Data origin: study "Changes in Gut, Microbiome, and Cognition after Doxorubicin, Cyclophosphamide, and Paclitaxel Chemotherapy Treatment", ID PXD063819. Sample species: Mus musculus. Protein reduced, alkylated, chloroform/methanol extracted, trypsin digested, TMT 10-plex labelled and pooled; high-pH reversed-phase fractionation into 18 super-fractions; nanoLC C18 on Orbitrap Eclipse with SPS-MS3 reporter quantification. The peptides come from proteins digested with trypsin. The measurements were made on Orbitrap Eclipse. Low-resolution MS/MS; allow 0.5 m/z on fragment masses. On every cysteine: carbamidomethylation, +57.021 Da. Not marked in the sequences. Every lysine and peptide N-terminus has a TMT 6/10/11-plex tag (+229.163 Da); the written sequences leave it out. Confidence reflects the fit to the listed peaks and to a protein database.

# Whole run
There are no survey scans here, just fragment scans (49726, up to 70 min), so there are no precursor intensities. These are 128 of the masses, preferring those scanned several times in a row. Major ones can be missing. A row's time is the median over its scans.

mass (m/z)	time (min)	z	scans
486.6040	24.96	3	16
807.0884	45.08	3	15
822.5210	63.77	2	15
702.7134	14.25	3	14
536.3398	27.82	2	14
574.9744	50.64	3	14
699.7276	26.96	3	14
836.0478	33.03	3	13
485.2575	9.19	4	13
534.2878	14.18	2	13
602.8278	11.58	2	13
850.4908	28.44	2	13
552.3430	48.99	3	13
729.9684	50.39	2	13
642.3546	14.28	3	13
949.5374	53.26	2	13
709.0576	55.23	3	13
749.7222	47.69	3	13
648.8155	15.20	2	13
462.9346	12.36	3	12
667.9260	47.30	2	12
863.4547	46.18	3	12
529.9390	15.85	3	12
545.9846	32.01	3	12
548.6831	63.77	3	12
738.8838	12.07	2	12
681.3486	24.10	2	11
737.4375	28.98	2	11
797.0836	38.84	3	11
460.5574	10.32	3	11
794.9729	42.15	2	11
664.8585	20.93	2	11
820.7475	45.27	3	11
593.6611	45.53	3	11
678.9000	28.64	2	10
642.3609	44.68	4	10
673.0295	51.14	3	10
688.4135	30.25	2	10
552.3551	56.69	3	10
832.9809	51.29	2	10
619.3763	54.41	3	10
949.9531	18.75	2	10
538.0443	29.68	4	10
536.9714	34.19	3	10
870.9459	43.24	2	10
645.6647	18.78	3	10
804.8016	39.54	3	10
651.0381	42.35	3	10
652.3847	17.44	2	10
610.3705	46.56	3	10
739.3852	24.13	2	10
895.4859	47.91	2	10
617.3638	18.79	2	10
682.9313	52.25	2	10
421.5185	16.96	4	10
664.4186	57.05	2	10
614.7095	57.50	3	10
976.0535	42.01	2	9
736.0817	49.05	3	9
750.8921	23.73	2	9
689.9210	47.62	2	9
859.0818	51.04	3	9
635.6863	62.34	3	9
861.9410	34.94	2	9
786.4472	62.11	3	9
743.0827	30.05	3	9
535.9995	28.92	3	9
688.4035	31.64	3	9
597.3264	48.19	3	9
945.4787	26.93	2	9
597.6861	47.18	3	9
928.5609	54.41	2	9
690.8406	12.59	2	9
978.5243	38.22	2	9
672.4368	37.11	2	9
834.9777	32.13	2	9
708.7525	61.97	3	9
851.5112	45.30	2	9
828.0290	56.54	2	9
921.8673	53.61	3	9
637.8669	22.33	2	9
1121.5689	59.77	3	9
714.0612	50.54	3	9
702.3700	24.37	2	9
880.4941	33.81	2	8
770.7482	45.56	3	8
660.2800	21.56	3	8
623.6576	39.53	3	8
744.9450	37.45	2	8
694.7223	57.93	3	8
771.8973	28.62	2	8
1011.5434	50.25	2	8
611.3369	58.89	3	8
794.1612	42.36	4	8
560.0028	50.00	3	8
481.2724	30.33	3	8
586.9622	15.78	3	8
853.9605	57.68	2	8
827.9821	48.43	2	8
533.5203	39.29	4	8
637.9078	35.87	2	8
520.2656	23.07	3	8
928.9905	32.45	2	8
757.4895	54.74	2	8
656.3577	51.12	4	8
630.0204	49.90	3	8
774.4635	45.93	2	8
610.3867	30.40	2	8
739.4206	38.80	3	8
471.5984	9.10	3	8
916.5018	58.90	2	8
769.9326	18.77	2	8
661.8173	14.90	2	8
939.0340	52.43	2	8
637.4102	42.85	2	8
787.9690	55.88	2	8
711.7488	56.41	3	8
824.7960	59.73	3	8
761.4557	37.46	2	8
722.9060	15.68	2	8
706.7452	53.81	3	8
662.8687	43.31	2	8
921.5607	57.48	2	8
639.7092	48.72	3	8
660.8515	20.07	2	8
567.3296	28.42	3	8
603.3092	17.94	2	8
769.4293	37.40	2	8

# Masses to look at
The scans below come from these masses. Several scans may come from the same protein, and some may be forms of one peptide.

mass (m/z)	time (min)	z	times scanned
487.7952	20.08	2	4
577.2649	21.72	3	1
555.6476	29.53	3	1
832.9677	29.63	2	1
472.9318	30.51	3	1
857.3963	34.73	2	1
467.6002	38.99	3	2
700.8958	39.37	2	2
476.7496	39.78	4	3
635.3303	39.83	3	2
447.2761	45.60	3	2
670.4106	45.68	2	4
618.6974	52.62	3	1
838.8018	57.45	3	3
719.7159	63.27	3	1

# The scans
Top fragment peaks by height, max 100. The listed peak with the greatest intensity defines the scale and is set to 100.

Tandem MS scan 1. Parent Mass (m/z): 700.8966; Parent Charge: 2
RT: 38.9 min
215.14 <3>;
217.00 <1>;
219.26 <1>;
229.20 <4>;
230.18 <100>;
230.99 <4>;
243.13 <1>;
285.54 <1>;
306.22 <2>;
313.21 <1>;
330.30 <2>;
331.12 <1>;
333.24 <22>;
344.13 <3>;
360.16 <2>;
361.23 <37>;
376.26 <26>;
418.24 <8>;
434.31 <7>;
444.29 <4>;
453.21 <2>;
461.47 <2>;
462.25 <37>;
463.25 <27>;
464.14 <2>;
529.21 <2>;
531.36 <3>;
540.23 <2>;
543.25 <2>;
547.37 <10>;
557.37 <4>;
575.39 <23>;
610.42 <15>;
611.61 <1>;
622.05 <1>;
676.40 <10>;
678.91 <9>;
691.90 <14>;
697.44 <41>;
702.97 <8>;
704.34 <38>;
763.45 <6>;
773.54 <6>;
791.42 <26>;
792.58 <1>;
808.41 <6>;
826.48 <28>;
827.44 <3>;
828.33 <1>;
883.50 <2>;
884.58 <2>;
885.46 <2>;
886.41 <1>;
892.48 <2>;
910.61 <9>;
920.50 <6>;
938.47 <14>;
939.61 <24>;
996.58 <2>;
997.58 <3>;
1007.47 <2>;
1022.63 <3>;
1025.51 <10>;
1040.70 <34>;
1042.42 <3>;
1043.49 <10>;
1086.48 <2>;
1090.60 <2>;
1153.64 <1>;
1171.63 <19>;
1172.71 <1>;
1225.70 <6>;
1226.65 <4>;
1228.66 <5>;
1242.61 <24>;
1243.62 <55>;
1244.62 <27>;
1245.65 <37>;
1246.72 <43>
Explained peaks: {"y1 +K": 376.26, "y3 +FS": 610.42, "y4 +S": 697.44, "y5 +E": 826.48, "y6 +L": 939.61, "y7 +T": 1040.70, "b1 +M": 361.23, "b2 +T": 462.25, "b3 +L": 575.39, "b4 +E": 704.34, "b5 +S": 791.42, "b6 +F": 938.47, "b7 +S": 1025.51, "y5-H2O": 808.41, "y7-H2O": 1022.63, "b2-H2O": 444.29, "b3-H2O": 557.37, "b5-H2O": 773.54, "b6-H2O": 920.50, "a1": 333.24, "a2": 434.31, "a3": 547.37, "a4": 676.40, "a5": 763.45, "a7": 997.58, "precursor-H2O^2": 691.90, "y3 isotope": 611.61, "b5 isotope": 792.58, "y5 isotope": 827.44}
Peptide: MTLESFSK
Posterior probability: 0.99

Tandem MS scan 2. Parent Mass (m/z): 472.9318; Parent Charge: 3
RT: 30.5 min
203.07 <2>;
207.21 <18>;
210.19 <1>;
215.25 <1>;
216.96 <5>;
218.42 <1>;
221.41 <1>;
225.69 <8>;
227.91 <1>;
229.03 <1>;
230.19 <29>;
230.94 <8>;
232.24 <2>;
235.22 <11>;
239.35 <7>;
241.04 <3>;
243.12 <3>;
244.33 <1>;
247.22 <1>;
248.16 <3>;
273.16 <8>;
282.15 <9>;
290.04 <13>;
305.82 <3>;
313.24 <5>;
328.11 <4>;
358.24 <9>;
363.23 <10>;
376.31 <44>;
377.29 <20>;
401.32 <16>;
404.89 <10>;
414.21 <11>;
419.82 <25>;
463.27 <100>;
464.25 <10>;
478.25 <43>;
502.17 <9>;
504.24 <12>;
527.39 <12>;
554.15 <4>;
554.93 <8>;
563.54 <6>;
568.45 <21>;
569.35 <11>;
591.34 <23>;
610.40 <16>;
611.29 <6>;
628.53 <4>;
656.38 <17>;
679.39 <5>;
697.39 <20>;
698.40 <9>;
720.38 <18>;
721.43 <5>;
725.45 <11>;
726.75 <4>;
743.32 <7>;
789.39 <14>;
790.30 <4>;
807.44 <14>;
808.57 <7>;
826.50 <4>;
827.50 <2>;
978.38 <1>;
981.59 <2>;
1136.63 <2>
Relative to scan 1, this peptide measures about 15.99 Da heavier. The peaks in common include that scan's y1, y3, y4 and y5. Shifted by that mass: scan 1's b2 to 478.25, b3 to 591.34, b4 to 720.38, b5 to 807.44.
Explained peaks: {"y1 +K": 376.31, "y2 +S": 463.27, "y2^2": 232.24, "y3 +F": 610.40, "y3^2": 305.82, "y4 +S": 697.39, "y5 +E": 826.50, "y5^2": 414.21, "b2 +M[Oxidation]T": 478.25, "b3 +L": 591.34, "b4 +E": 720.38, "b5 +S": 807.44, "y1-H2O": 358.24, "y4-H2O": 679.39, "b5-H2O": 789.39, "y2 isotope": 464.25, "y3 isotope": 611.29, "y4 isotope": 698.40, "b4 isotope": 721.43, "b5-H2O isotope": 790.30, "b5 isotope": 808.57, "y5 isotope": 827.50}
Peptide: M[Oxidation]TLESFSK
Posterior probability: 0.99

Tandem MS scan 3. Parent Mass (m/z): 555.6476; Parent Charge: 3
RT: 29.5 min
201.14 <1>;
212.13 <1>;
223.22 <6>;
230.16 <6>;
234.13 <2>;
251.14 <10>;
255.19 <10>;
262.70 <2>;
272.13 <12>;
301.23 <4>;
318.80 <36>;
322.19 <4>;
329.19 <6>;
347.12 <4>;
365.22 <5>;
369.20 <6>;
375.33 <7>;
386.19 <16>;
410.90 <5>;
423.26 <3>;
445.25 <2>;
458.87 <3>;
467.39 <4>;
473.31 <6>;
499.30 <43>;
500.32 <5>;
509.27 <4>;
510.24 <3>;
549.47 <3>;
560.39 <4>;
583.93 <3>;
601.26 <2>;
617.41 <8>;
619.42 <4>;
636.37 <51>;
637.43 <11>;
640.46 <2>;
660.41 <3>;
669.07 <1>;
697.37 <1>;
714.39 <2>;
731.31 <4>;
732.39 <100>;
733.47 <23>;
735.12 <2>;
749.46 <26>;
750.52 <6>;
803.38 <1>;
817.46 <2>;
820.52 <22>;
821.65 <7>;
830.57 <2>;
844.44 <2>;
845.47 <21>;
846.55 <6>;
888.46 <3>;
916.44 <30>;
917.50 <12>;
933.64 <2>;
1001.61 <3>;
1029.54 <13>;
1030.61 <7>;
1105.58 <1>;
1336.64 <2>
Explained peaks: {"y2 +PR": 272.13, "y3 +N": 386.19, "y4 +L": 499.30, "y5 +H": 636.37, "y5^2": 318.80, "y6 +L": 749.46, "y6^2": 375.33, "y7 +A": 820.52, "y7^2": 410.90, "y8 +I": 933.64, "y8^2": 467.39, "y10 +GD": 1105.58, "y13 +GSS": 1336.64, "b1 +V": 329.19, "b3 +GS": 473.31, "b4 +S": 560.39, "b5 +G": 617.41, "b6 +D": 732.39, "b7 +I": 845.47, "b7^2": 423.26, "b8 +A": 916.44, "b9 +L": 1029.54, "b10^2 +H": 583.93, "y2-NH3": 255.19, "y5-NH3": 619.42, "a1": 301.23, "y4 isotope": 500.32, "y5 isotope": 637.43, "b6 isotope": 733.47, "y6 isotope": 750.52, "y7 isotope": 821.65, "b7 isotope": 846.55, "b8 isotope": 917.50}
Peptide: VGSSGDIALHLNPR
Posterior probability: 0.99

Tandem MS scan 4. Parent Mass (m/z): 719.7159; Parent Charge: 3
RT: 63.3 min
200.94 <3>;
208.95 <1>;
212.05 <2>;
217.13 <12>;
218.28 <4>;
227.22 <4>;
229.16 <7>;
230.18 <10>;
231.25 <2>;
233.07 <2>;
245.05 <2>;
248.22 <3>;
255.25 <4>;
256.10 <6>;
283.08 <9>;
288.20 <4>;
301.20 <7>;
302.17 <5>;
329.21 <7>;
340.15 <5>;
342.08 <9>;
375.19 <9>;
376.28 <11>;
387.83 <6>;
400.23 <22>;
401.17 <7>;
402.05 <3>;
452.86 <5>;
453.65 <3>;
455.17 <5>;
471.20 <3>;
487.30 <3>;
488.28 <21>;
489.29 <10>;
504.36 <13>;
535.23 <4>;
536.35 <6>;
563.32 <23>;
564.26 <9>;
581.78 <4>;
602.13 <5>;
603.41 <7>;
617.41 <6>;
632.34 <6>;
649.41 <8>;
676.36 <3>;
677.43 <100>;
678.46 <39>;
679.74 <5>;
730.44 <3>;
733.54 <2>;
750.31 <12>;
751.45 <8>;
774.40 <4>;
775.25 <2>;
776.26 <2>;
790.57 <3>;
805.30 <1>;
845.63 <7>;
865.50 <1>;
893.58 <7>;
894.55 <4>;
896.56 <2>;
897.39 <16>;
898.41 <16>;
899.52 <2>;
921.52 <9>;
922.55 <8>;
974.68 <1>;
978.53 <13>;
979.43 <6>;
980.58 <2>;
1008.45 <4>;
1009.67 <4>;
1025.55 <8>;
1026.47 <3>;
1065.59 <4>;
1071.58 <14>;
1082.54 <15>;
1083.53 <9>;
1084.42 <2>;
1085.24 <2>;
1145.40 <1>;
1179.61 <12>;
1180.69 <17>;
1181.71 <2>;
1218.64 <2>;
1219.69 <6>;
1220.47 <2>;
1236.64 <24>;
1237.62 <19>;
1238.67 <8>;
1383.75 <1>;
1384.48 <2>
Explained peaks: {"y2 +IR": 288.20, "y3 +S": 375.19, "y4 +L": 488.28, "y5 +D": 603.41, "y6 +F": 750.31, "y7 +F": 897.39, "y8 +Q": 1025.55, "y9 +G": 1082.54, "y10 +P": 1179.61, "y11 +G": 1236.64, "y12 +F": 1383.75, "b1 +V": 329.21, "b2 +A": 400.23, "b3 +Y": 563.32, "b4 +N": 677.43, "b5 +P": 774.40, "b6 +F": 921.52, "b7 +G": 978.53, "y8-NH3": 1008.45, "y8-H2O^2": 504.36, "a1": 301.20, "a3": 535.23, "a4": 649.41, "b2 isotope": 401.17, "b3 isotope": 564.26, "b4 isotope": 678.46, "b5 isotope": 775.25, "b7 isotope": 979.43, "y8 isotope": 1026.47, "y9 isotope": 1083.53, "y11 isotope": 1237.62}
Peptide: VAYNPFGPGQFFDLSIR
Posterior probability: 0.99

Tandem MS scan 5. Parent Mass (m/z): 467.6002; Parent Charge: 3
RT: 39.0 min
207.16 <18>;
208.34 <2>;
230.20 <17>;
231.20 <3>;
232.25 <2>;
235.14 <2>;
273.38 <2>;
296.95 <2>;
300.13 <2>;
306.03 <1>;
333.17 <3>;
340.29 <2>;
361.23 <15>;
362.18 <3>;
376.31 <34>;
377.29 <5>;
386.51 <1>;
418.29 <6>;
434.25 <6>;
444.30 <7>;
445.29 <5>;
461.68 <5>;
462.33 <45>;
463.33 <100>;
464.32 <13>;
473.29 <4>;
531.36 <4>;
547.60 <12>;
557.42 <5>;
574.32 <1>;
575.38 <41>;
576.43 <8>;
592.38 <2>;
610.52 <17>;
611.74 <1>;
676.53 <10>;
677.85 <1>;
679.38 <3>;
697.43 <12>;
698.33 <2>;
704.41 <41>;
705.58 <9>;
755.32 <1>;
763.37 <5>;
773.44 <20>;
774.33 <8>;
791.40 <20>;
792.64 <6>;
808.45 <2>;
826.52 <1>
The same neutral mass as scan 1, in a different charge state and at about the same time. Recurring here: scan 1's b2, b3, b4, b5, y1, y3, y4 and y5.
Explained peaks: {"y1 +K": 376.31, "y2 +S": 463.33, "y3 +F": 610.52, "y4 +S": 697.43, "y5 +E": 826.52, "b1 +M": 361.23, "b2 +T": 462.33, "b3 +L": 575.38, "b4 +E": 704.41, "b5 +S": 791.40, "y3-H2O": 592.38, "y4-H2O": 679.38, "b2-H2O": 444.30, "b3-H2O": 557.42, "b5-H2O": 773.44, "a1": 333.17, "a2": 434.25, "b1 isotope": 362.18, "y1 isotope": 377.29, "y2 isotope": 464.32, "b3 isotope": 576.43, "y4 isotope": 698.33, "b4 isotope": 705.58, "b5-H2O isotope": 774.33}
Peptide: MTLESFSK
Posterior probability: 0.99

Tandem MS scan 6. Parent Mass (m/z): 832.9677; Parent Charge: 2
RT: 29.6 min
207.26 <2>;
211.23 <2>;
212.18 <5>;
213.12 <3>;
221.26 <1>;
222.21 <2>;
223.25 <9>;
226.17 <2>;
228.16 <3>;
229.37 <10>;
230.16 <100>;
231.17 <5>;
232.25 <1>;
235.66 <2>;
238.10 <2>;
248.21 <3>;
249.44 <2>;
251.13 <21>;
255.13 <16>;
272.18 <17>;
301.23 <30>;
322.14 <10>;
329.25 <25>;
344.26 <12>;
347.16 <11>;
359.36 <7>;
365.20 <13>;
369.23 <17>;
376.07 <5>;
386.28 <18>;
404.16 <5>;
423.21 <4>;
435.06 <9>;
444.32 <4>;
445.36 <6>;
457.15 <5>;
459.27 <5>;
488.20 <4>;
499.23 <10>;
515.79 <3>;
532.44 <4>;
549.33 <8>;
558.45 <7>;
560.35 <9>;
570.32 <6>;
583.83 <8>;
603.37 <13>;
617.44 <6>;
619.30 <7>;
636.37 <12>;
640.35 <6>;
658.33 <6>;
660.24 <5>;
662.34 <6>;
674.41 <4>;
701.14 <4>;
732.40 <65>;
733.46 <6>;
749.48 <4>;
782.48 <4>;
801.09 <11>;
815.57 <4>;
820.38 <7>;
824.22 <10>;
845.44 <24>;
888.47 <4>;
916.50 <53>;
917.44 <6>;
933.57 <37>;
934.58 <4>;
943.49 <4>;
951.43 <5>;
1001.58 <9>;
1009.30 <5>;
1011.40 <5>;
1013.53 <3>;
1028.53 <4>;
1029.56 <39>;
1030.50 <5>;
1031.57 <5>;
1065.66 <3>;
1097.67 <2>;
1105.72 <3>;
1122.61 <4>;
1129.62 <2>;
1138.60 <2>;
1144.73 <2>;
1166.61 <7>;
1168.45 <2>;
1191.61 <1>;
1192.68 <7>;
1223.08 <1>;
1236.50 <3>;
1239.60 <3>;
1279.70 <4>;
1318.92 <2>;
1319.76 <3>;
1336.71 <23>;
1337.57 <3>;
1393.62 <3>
The same neutral mass as scan 3, in a different charge state and at about the same time. Shared peaks include that scan's b10^2, y2, y4, y5, y6, y8, y10 and y13.
Explained peaks: {"y2 +PR": 272.18, "y4 +LN": 499.23, "y5 +H": 636.37, "y6 +L": 749.48, "y8 +IA": 933.57, "y10 +GD": 1105.72, "y11 +S": 1192.68, "y13 +GS": 1336.71, "b1 +V": 329.25, "b4 +GSS": 560.35, "b5 +G": 617.44, "b6 +D": 732.40, "b7 +I": 845.44, "b8 +A": 916.50, "b9 +L": 1029.56, "b10 +H": 1166.61, "b10^2": 583.83, "y2-NH3": 255.13, "y5-NH3": 619.30, "y13-NH3": 1319.76, "a1": 301.23, "a3": 445.36, "a8": 888.47, "a9": 1001.58, "y3-NH3 or b2-NH3": 369.23, "b2 or y3": 386.28, "precursor-H2O^2": 824.22, "b6 isotope": 733.46, "b8 isotope": 917.44, "y8 isotope": 934.58, "y13 isotope": 1337.57}
Peptide: VGSSGDIALHLNPR
Posterior probability: 0.99

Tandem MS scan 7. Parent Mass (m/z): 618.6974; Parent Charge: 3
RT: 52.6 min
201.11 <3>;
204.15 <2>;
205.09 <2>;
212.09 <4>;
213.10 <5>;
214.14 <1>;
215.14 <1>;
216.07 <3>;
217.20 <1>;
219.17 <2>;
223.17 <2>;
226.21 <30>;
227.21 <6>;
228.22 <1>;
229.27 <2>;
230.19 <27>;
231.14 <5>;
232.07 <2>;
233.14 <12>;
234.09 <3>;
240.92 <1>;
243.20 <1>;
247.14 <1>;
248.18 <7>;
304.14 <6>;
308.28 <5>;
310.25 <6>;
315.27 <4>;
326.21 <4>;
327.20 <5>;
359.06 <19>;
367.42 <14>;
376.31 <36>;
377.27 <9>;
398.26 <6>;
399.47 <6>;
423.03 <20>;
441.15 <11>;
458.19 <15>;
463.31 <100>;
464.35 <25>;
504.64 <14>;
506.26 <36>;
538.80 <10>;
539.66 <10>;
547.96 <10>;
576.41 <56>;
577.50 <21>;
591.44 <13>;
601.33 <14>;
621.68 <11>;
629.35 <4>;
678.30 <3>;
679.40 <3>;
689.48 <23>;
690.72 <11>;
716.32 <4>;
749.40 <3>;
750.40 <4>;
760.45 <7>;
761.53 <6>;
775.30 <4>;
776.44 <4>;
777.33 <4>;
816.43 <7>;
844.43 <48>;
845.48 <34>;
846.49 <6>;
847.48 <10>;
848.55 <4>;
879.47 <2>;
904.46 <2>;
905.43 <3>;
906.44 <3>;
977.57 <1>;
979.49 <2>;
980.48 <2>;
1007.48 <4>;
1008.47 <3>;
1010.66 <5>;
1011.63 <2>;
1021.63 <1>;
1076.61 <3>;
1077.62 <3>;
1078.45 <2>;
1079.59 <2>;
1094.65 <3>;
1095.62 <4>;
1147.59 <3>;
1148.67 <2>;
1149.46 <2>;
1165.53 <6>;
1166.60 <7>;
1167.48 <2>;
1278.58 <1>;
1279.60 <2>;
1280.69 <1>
Explained peaks: {"y1 +K": 376.31, "y2 +S": 463.31, "y3 +I": 576.41, "y4 +L": 689.48, "y5 +A": 760.45, "y6 +S": 847.48, "y7 +Y": 1010.66, "b2 +EF": 506.26, "b4 +LP": 716.32, "b5 +Q": 844.43, "b5^2": 423.03, "b6 +Y": 1007.48, "b6^2": 504.64, "b7 +S": 1094.65, "b7^2": 547.96, "b8 +A": 1165.53, "b3-H2O": 601.33, "b7-H2O^2": 538.80, "b8-H2O": 1147.59, "a3": 591.44, "a5": 816.43, "y1 isotope": 377.27, "y2 isotope": 464.35, "y3 isotope": 577.50, "b5 isotope": 845.48, "y6 isotope": 848.55, "b6 isotope": 1008.47, "y7 isotope": 1011.63, "b8-H2O isotope": 1148.67}
Peptide: EFLPQYSALISK
Posterior probability: 0.99

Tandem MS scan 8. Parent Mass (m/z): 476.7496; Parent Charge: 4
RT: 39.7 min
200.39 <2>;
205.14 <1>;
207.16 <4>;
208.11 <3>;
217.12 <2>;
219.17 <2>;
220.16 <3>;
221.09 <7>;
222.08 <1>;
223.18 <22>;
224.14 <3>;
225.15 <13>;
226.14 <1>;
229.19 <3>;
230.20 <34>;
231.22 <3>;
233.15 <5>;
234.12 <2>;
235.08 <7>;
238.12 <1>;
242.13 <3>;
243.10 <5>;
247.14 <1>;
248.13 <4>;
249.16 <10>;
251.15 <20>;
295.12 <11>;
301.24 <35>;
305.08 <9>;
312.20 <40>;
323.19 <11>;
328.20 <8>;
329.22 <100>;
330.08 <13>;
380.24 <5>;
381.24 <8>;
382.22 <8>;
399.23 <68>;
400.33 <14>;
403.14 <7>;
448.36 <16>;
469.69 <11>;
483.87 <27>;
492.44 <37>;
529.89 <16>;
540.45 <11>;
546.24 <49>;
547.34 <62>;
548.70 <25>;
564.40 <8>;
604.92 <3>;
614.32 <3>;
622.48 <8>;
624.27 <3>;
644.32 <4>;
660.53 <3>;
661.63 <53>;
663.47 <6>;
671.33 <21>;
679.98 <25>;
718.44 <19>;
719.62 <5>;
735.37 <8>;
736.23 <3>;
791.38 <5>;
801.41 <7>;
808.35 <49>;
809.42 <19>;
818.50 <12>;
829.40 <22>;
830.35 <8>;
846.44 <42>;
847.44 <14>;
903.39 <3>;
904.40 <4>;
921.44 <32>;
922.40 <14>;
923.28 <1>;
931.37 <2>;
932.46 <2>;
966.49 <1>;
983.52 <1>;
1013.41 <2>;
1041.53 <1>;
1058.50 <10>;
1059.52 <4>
Explained peaks: {"y2 +HR": 312.20, "y3 +S": 399.23, "y4 +F": 546.24, "y6 +FD": 808.35, "y7 +L": 921.44, "y8 +H": 1058.50, "y8^2": 529.89, "b1 +V": 329.22, "b3 +FA": 547.34, "b5 +NG": 718.44, "b6 +Q": 846.44, "b7 +H": 983.52, "b7^2": 492.44, "b8^2 +L": 548.70, "b10^2 +FD": 679.98, "y2-NH3": 295.12, "y3-H2O": 381.24, "y6-NH3": 791.38, "y7-NH3": 904.40, "b6-NH3": 829.40, "a1": 301.24, "a2": 448.36, "a6": 818.50, "y3 isotope": 400.33, "b5 isotope": 719.62, "y6 isotope": 809.42, "b6-NH3 isotope": 830.35, "b6 isotope": 847.44, "y7 isotope": 922.40, "y8 isotope": 1059.52}
Peptide: VFANGQHLFDFSHR
Posterior probability: 0.99

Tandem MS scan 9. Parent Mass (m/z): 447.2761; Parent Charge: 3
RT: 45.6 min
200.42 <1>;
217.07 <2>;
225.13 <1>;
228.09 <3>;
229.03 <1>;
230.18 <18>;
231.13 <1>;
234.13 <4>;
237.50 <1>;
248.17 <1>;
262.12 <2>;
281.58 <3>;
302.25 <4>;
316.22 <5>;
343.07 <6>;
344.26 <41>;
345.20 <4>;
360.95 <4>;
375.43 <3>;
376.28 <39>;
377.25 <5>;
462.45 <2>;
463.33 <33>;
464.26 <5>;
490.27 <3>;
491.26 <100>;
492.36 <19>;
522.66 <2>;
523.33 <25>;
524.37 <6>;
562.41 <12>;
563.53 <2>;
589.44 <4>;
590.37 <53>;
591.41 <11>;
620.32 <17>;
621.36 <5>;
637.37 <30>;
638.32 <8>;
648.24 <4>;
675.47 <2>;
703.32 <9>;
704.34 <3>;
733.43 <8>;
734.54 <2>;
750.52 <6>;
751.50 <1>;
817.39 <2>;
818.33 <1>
Explained peaks: {"y1 +K": 376.28, "y2 +F": 523.33, "y3 +N": 637.37, "y4 +I": 750.52, "b1 +N": 344.26, "b2 +F": 491.26, "b3 +V": 590.37, "b4 +I": 703.32, "y3-NH3": 620.32, "y4-NH3": 733.43, "a1": 316.22, "a2": 463.33, "a3": 562.41, "y1 isotope": 377.25, "b2 isotope": 492.36, "y2 isotope": 524.37, "b3 isotope": 591.41, "y3-NH3 isotope": 621.36, "y3 isotope": 638.32, "b4 isotope": 704.34, "y4-NH3 isotope": 734.54, "y4 isotope": 751.50}
Peptide: NFVINFK
Posterior probability: 0.99

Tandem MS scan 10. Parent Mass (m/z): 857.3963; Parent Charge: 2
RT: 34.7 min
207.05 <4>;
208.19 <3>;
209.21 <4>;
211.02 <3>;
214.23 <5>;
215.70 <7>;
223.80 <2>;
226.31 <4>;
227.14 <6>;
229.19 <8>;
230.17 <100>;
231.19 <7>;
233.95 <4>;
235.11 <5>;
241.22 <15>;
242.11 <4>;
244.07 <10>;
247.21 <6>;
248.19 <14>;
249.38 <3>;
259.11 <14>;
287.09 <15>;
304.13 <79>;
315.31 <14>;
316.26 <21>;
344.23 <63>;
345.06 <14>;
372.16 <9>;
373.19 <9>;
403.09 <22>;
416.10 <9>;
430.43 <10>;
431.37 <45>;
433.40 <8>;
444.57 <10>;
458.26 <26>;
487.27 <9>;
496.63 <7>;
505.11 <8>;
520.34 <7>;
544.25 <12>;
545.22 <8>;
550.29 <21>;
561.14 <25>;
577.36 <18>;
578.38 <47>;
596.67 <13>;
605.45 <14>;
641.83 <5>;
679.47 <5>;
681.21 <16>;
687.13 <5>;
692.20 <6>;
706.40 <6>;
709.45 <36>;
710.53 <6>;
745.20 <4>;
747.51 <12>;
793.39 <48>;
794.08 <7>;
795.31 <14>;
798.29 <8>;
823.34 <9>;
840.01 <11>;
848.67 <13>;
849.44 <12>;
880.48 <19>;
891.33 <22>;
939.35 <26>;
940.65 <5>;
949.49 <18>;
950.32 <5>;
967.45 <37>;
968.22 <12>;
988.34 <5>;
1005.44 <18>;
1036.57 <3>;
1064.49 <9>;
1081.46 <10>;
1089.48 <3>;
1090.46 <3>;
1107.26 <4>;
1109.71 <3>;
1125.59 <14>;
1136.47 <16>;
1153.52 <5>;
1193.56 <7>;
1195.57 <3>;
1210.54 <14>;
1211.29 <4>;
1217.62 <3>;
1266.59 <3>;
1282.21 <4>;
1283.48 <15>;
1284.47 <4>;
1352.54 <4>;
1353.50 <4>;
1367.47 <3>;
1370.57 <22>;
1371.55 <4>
Explained peaks: {"y2 +ER": 304.13, "y3 +E": 433.40, "y6 +WGA": 747.51, "y8 +GS": 891.33, "y9 +N": 1005.44, "y10 +M": 1136.47, "y11 +F": 1283.48, "y12 +S": 1370.57, "b1 +N": 344.23, "b2 +S": 431.37, "b3 +F": 578.38, "b4 +M": 709.45, "b5 +N": 823.34, "b6 +G": 880.48, "b7 +S": 967.45, "b8 +W": 1153.52, "b9 +G": 1210.54, "y2-NH3": 287.09, "y3-NH3": 416.10, "y4-NH3": 487.27, "y5-NH3": 544.25, "y9-NH3": 988.34, "y11-NH3": 1266.59, "y12-H2O": 1352.54, "y12-NH3": 1353.50, "b4-NH3": 692.20, "b7-H2O": 949.49, "b9-NH3": 1193.56, "a1": 316.26, "a2": 403.09, "a3": 550.29, "a4": 681.21, "a5": 795.31, "y5 or b3-NH3": 561.14, "precursor-H2O^2": 848.67, "b4 isotope": 710.53, "y11 isotope": 1284.47, "y12 isotope": 1371.55}
Peptide: NSFMNGSWGAEER
Posterior probability: 0.99

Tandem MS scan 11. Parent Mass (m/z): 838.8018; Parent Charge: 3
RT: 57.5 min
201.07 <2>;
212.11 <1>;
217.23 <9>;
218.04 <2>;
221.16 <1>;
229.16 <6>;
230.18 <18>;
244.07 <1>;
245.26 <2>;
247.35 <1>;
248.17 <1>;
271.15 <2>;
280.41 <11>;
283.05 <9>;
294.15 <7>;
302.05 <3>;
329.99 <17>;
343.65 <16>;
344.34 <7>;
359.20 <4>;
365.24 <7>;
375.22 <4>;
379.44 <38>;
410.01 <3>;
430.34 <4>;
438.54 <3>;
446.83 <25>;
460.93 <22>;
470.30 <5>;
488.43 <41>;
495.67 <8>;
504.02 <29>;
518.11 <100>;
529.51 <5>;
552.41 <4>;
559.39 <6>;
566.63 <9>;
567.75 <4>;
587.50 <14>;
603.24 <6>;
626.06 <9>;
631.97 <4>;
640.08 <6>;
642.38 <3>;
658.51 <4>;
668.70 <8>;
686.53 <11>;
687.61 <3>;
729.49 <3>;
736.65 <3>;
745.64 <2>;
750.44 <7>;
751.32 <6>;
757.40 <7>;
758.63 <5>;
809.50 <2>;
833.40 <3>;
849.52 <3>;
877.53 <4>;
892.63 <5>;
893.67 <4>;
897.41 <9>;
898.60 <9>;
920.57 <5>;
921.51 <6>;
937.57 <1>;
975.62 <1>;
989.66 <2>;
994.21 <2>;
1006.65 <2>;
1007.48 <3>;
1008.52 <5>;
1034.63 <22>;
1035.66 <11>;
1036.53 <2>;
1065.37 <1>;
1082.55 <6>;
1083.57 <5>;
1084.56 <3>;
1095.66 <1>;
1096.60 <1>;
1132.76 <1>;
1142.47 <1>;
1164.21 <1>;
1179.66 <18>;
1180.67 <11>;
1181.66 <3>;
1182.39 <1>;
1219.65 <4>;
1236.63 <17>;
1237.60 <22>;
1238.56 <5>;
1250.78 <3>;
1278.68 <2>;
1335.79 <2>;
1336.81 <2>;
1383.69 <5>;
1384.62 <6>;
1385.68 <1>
Against scan 4, this peptide measures about 357.26 Da heavier. Recurring here: scan 4's y3, y4, y6, y7, y9, y10, y11 and y12. Moved by the same mass: that scan's b1 to 686.53 (b2 here), b3 to 920.57 (b4 here), b4 to 1034.63 (b5 here), b7 to 1335.79 (b8 here).
Explained peaks: {"y3 +SIR": 375.22, "y4 +L": 488.43, "y6 +FD": 750.44, "y7 +F": 897.41, "y9 +GQ": 1082.55, "y10 +P": 1179.66, "y11 +G": 1236.63, "y12 +F": 1383.69, "b1 +K": 587.50, "b2 +V": 686.53, "b2^2": 343.65, "b3^2 +A": 379.44, "b4 +Y": 920.57, "b4^2": 460.93, "b5 +N": 1034.63, "b5^2": 518.11, "b6^2 +P": 566.63, "b8 +FG": 1335.79, "b10^2 +PG": 745.64, "b11^2 +Q": 809.50, "y4-H2O": 470.30, "y8-NH3": 1008.52, "y11-NH3": 1219.65, "a1": 559.39, "a2": 658.51, "a3": 729.49, "a4": 892.63, "a5": 1006.65, "a7": 1250.78, "b2 isotope": 687.61, "b5 isotope": 1035.66, "y9 isotope": 1083.57, "y10 isotope": 1180.67, "b8 isotope": 1336.81}
Peptide: KVAYNPFGPGQFFDLSIR
Posterior probability: 0.99

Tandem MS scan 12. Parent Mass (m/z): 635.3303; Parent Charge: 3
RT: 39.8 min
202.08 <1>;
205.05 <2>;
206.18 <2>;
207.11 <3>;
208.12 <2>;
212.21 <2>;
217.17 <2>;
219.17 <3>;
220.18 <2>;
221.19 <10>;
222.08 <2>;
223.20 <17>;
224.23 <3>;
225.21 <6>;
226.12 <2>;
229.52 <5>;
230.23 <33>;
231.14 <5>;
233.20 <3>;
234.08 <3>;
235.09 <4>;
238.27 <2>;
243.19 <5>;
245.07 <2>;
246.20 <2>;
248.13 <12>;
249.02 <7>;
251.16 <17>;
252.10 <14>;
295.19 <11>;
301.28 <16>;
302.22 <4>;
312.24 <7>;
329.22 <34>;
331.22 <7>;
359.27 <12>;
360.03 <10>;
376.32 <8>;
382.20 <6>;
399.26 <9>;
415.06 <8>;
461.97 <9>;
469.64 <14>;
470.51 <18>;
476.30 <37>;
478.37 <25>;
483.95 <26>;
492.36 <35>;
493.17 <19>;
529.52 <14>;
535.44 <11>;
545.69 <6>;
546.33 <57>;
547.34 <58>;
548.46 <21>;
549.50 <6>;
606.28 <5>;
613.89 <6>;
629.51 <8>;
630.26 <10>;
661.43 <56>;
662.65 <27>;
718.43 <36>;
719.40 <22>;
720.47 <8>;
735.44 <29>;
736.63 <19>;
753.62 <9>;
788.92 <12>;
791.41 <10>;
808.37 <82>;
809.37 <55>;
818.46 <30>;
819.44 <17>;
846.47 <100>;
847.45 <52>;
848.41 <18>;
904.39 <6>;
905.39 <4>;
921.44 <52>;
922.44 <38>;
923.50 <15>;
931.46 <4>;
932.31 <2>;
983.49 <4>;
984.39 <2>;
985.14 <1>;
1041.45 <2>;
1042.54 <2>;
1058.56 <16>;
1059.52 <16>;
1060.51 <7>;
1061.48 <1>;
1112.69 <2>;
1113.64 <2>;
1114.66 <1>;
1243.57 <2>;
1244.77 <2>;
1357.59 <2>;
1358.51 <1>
Same neutral mass as scan 8, in a different charge state and at about the same time. Recurring here: that scan's b7, b7^2, y2, y3, y4, y6, y7 and y8.
Explained peaks: {"y2 +HR": 312.24, "y3 +S": 399.26, "y4 +F": 546.33, "y6 +FD": 808.37, "y7 +L": 921.44, "y8 +H": 1058.56, "y10 +GQ": 1243.57, "y11 +N": 1357.59, "b1 +V": 329.22, "b2 +F": 476.30, "b3 +A": 547.34, "b4 +N": 661.43, "b5 +G": 718.43, "b6 +Q": 846.47, "b7 +H": 983.49, "b7^2": 492.36, "b11^2": 753.62, "y2-NH3": 295.19, "y3-NH3": 382.20, "y6-NH3": 791.41, "y7-NH3": 904.39, "y8-NH3": 1041.45, "a1": 301.28, "a6": 818.46, "b3 isotope": 548.46, "y6 isotope": 809.37, "b6 isotope": 847.45, "y7-NH3 isotope": 905.39, "y7 isotope": 922.44, "b7 isotope": 984.39, "y11 isotope": 1358.51}
Peptide: VFANGQHLFDFSHR
Posterior probability: 0.99

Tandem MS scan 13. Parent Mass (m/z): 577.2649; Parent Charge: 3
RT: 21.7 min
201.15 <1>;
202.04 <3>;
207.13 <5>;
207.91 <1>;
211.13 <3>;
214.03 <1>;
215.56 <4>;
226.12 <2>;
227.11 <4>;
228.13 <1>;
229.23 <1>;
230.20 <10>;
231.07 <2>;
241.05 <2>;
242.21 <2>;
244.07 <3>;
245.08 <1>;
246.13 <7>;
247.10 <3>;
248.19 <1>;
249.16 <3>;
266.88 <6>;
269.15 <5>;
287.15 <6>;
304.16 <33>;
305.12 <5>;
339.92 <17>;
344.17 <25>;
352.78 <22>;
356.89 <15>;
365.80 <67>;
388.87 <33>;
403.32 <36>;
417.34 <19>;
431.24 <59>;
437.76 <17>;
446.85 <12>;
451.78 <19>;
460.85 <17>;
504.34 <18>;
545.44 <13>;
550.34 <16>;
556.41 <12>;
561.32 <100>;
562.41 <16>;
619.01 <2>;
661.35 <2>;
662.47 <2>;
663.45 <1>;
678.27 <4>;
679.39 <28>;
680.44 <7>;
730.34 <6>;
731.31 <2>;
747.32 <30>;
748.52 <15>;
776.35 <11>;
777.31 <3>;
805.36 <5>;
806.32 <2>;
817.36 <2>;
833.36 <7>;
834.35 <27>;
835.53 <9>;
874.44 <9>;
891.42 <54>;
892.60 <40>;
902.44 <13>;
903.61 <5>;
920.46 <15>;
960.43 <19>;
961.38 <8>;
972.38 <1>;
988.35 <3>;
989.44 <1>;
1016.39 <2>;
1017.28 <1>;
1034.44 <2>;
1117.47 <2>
Compared with scan 10, this peptide measures about 15.99 Da heavier. The peaks in common include scan 10's b1, b2, y2, y6 and y8.
Explained peaks: {"y2 +ER": 304.16, "y4 +AE": 504.34, "y5 +G": 561.32, "y6 +W": 747.32, "y7 +S": 834.35, "y8 +G": 891.42, "b1 +N": 344.17, "b2 +S": 431.24, "y2-NH3": 287.15, "y6-NH3": 730.34, "a2": 403.32, "a3": 550.34, "y5 isotope": 562.41, "y6-NH3 isotope": 731.31, "y7 isotope": 835.53, "y8 isotope": 892.60}
Peptide: NSFM[Oxidation]NGSWGAEER
Posterior probability: 0.99

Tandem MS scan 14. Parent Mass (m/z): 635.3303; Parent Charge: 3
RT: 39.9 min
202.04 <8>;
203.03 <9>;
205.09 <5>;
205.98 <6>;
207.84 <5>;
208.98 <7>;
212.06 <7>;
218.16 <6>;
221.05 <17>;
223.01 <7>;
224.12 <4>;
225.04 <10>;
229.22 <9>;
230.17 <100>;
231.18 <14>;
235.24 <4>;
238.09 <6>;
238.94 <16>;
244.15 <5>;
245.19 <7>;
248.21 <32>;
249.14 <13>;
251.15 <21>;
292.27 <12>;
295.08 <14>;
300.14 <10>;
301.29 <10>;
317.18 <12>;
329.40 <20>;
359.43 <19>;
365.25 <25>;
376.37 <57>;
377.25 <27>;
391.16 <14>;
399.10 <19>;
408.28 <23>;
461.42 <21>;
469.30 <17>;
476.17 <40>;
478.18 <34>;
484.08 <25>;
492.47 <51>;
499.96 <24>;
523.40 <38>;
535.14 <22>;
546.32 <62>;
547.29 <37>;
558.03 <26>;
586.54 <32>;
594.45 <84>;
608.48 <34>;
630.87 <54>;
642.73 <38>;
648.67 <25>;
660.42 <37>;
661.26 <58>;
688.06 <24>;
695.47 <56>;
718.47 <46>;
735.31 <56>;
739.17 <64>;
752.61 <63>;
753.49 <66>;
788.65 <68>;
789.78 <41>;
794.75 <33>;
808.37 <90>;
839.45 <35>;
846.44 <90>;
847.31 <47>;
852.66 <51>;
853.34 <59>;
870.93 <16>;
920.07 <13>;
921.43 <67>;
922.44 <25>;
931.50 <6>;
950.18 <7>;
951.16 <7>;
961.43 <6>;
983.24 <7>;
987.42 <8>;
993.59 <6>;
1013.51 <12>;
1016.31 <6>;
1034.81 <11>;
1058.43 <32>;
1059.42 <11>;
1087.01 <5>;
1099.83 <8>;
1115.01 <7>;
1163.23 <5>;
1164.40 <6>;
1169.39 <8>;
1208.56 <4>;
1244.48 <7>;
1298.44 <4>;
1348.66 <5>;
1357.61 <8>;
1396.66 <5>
Same precursor as scan 12 and at about the same time. The peaks in common include that scan's b7^2, b11^2, y3, y4, y6, y7, y8 and y11.
Explained peaks: {"y3 +SHR": 399.10, "y4 +F": 546.32, "y5 +D": 661.26, "y6 +F": 808.37, "y7 +L": 921.43, "y7^2": 461.42, "y8 +H": 1058.43, "y11 +NGQ": 1357.61, "y13^2 +FA": 788.65, "b2 +VF": 476.17, "b5 +ANG": 718.47, "b6 +Q": 846.44, "b7^2 +H": 492.47, "b11^2": 753.49, "y2-NH3": 295.08, "a1": 301.29, "b6 isotope": 847.31, "y7 isotope": 922.44, "y8 isotope": 1059.42}
Peptide: VFANGQHLFDFSHR
Posterior probability: 0.99

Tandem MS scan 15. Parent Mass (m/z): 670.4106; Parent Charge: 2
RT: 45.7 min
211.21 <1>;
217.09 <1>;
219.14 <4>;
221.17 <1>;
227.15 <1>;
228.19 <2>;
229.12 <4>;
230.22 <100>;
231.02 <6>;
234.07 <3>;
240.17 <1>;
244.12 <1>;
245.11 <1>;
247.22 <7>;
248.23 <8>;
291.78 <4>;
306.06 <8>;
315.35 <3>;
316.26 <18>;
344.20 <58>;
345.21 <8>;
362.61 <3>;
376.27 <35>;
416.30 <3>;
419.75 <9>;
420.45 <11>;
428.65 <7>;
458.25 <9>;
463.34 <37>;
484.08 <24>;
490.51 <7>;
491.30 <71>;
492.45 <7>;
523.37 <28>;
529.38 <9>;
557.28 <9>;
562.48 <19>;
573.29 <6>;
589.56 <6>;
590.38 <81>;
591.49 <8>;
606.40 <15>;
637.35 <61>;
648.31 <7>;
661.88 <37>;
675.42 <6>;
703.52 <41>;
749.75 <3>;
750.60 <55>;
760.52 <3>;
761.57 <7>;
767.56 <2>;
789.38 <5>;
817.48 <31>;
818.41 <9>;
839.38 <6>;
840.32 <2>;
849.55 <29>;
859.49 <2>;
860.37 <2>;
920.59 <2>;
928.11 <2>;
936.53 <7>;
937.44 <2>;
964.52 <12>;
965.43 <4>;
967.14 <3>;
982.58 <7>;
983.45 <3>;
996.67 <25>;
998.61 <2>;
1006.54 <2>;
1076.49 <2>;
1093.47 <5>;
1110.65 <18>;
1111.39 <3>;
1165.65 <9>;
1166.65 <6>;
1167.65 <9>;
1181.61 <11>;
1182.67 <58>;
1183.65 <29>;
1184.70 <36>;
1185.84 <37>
Same neutral mass as scan 9, at another charge and at about the same time. Recurring here: that scan's b1, b2, b3, b4, y1, y2, y3 and y4.
Explained peaks: {"y1 +K": 376.27, "y2 +F": 523.37, "y3 +N": 637.35, "y4 +I": 750.60, "y5 +V": 849.55, "y6 +F": 996.67, "b1 +N": 344.20, "b2 +F": 491.30, "b3 +V": 590.38, "b4 +I": 703.52, "b5 +N": 817.48, "b6 +F": 964.52, "b3-NH3": 573.29, "a1": 316.26, "a2": 463.34, "a3": 562.48, "a4": 675.42, "a6": 936.53, "precursor-H2O^2": 661.88, "b2 isotope": 492.45, "b3 isotope": 591.49, "b5 isotope": 818.41, "b6 isotope": 965.43}
Peptide: NFVINFK
Posterior probability: 0.99

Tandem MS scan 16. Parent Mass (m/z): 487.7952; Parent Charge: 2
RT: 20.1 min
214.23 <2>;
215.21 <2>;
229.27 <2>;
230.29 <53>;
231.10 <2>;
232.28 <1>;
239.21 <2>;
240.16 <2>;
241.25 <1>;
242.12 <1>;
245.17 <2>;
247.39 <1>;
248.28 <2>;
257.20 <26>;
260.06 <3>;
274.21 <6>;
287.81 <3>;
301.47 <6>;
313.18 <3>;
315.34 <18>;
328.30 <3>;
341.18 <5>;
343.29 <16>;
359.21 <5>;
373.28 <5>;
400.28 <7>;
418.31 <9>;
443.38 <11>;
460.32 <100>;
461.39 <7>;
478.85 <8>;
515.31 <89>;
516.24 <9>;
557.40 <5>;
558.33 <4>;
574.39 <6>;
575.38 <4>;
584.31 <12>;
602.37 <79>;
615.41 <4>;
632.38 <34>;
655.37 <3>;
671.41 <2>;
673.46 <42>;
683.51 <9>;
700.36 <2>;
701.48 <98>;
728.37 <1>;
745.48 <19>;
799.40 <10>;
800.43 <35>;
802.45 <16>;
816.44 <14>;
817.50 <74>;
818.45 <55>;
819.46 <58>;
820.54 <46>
Explained peaks: {"y2 +VR": 274.21, "y3 +V": 373.28, "y4 +S": 460.32, "y6 +GD": 632.38, "b1 +I": 343.29, "b2 +G": 400.28, "b3 +D": 515.31, "b4 +S": 602.37, "b5 +V": 701.48, "b6 +V": 800.43, "y2-NH3": 257.20, "y4-NH3": 443.38, "y5-H2O": 557.40, "y6-NH3": 615.41, "b4-H2O": 584.31, "b5-H2O": 683.51, "a1": 315.34, "a4": 574.39, "precursor-H2O^2": 478.85, "y4 isotope": 461.39, "b3 isotope": 516.24}
Peptide: IGDSVVR
Posterior probability: 0.99

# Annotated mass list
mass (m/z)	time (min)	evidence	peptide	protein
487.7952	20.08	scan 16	IGDSVVR	Lgals4
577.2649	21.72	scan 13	NSFM[Oxidation]NGSWGAEER	Lgals4
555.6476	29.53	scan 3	VGSSGDIALHLNPR	Lgals4
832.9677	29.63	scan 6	VGSSGDIALHLNPR	Lgals4
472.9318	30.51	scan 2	M[Oxidation]TLESFSK	Gsto1
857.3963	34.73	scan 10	NSFMNGSWGAEER	Lgals4
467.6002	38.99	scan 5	MTLESFSK	Gsto1
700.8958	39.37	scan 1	MTLESFSK	Gsto1
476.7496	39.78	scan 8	VFANGQHLFDFSHR	Lgals4
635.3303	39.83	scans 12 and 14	VFANGQHLFDFSHR	Lgals4
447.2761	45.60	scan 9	NFVINFK	Lgals4
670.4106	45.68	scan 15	NFVINFK	Lgals4
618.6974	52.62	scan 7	EFLPQYSALISK	Ifi47
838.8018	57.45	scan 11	KVAYNPFGPGQFFDLSIR	Lgals4
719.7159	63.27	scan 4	VAYNPFGPGQFFDLSIR	Lgals4 (or a close relative)

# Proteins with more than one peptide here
- Scans 3, 4, 6, 8, 9, 10, 11, 12, 13, 14, 15 and 16: 7 peptides of Galectin-4 (Lgals4, Q8K419). These scans cover residues 224-282 and 290-303 of its 326 residues. 1 of the peptides could also come from a close relative.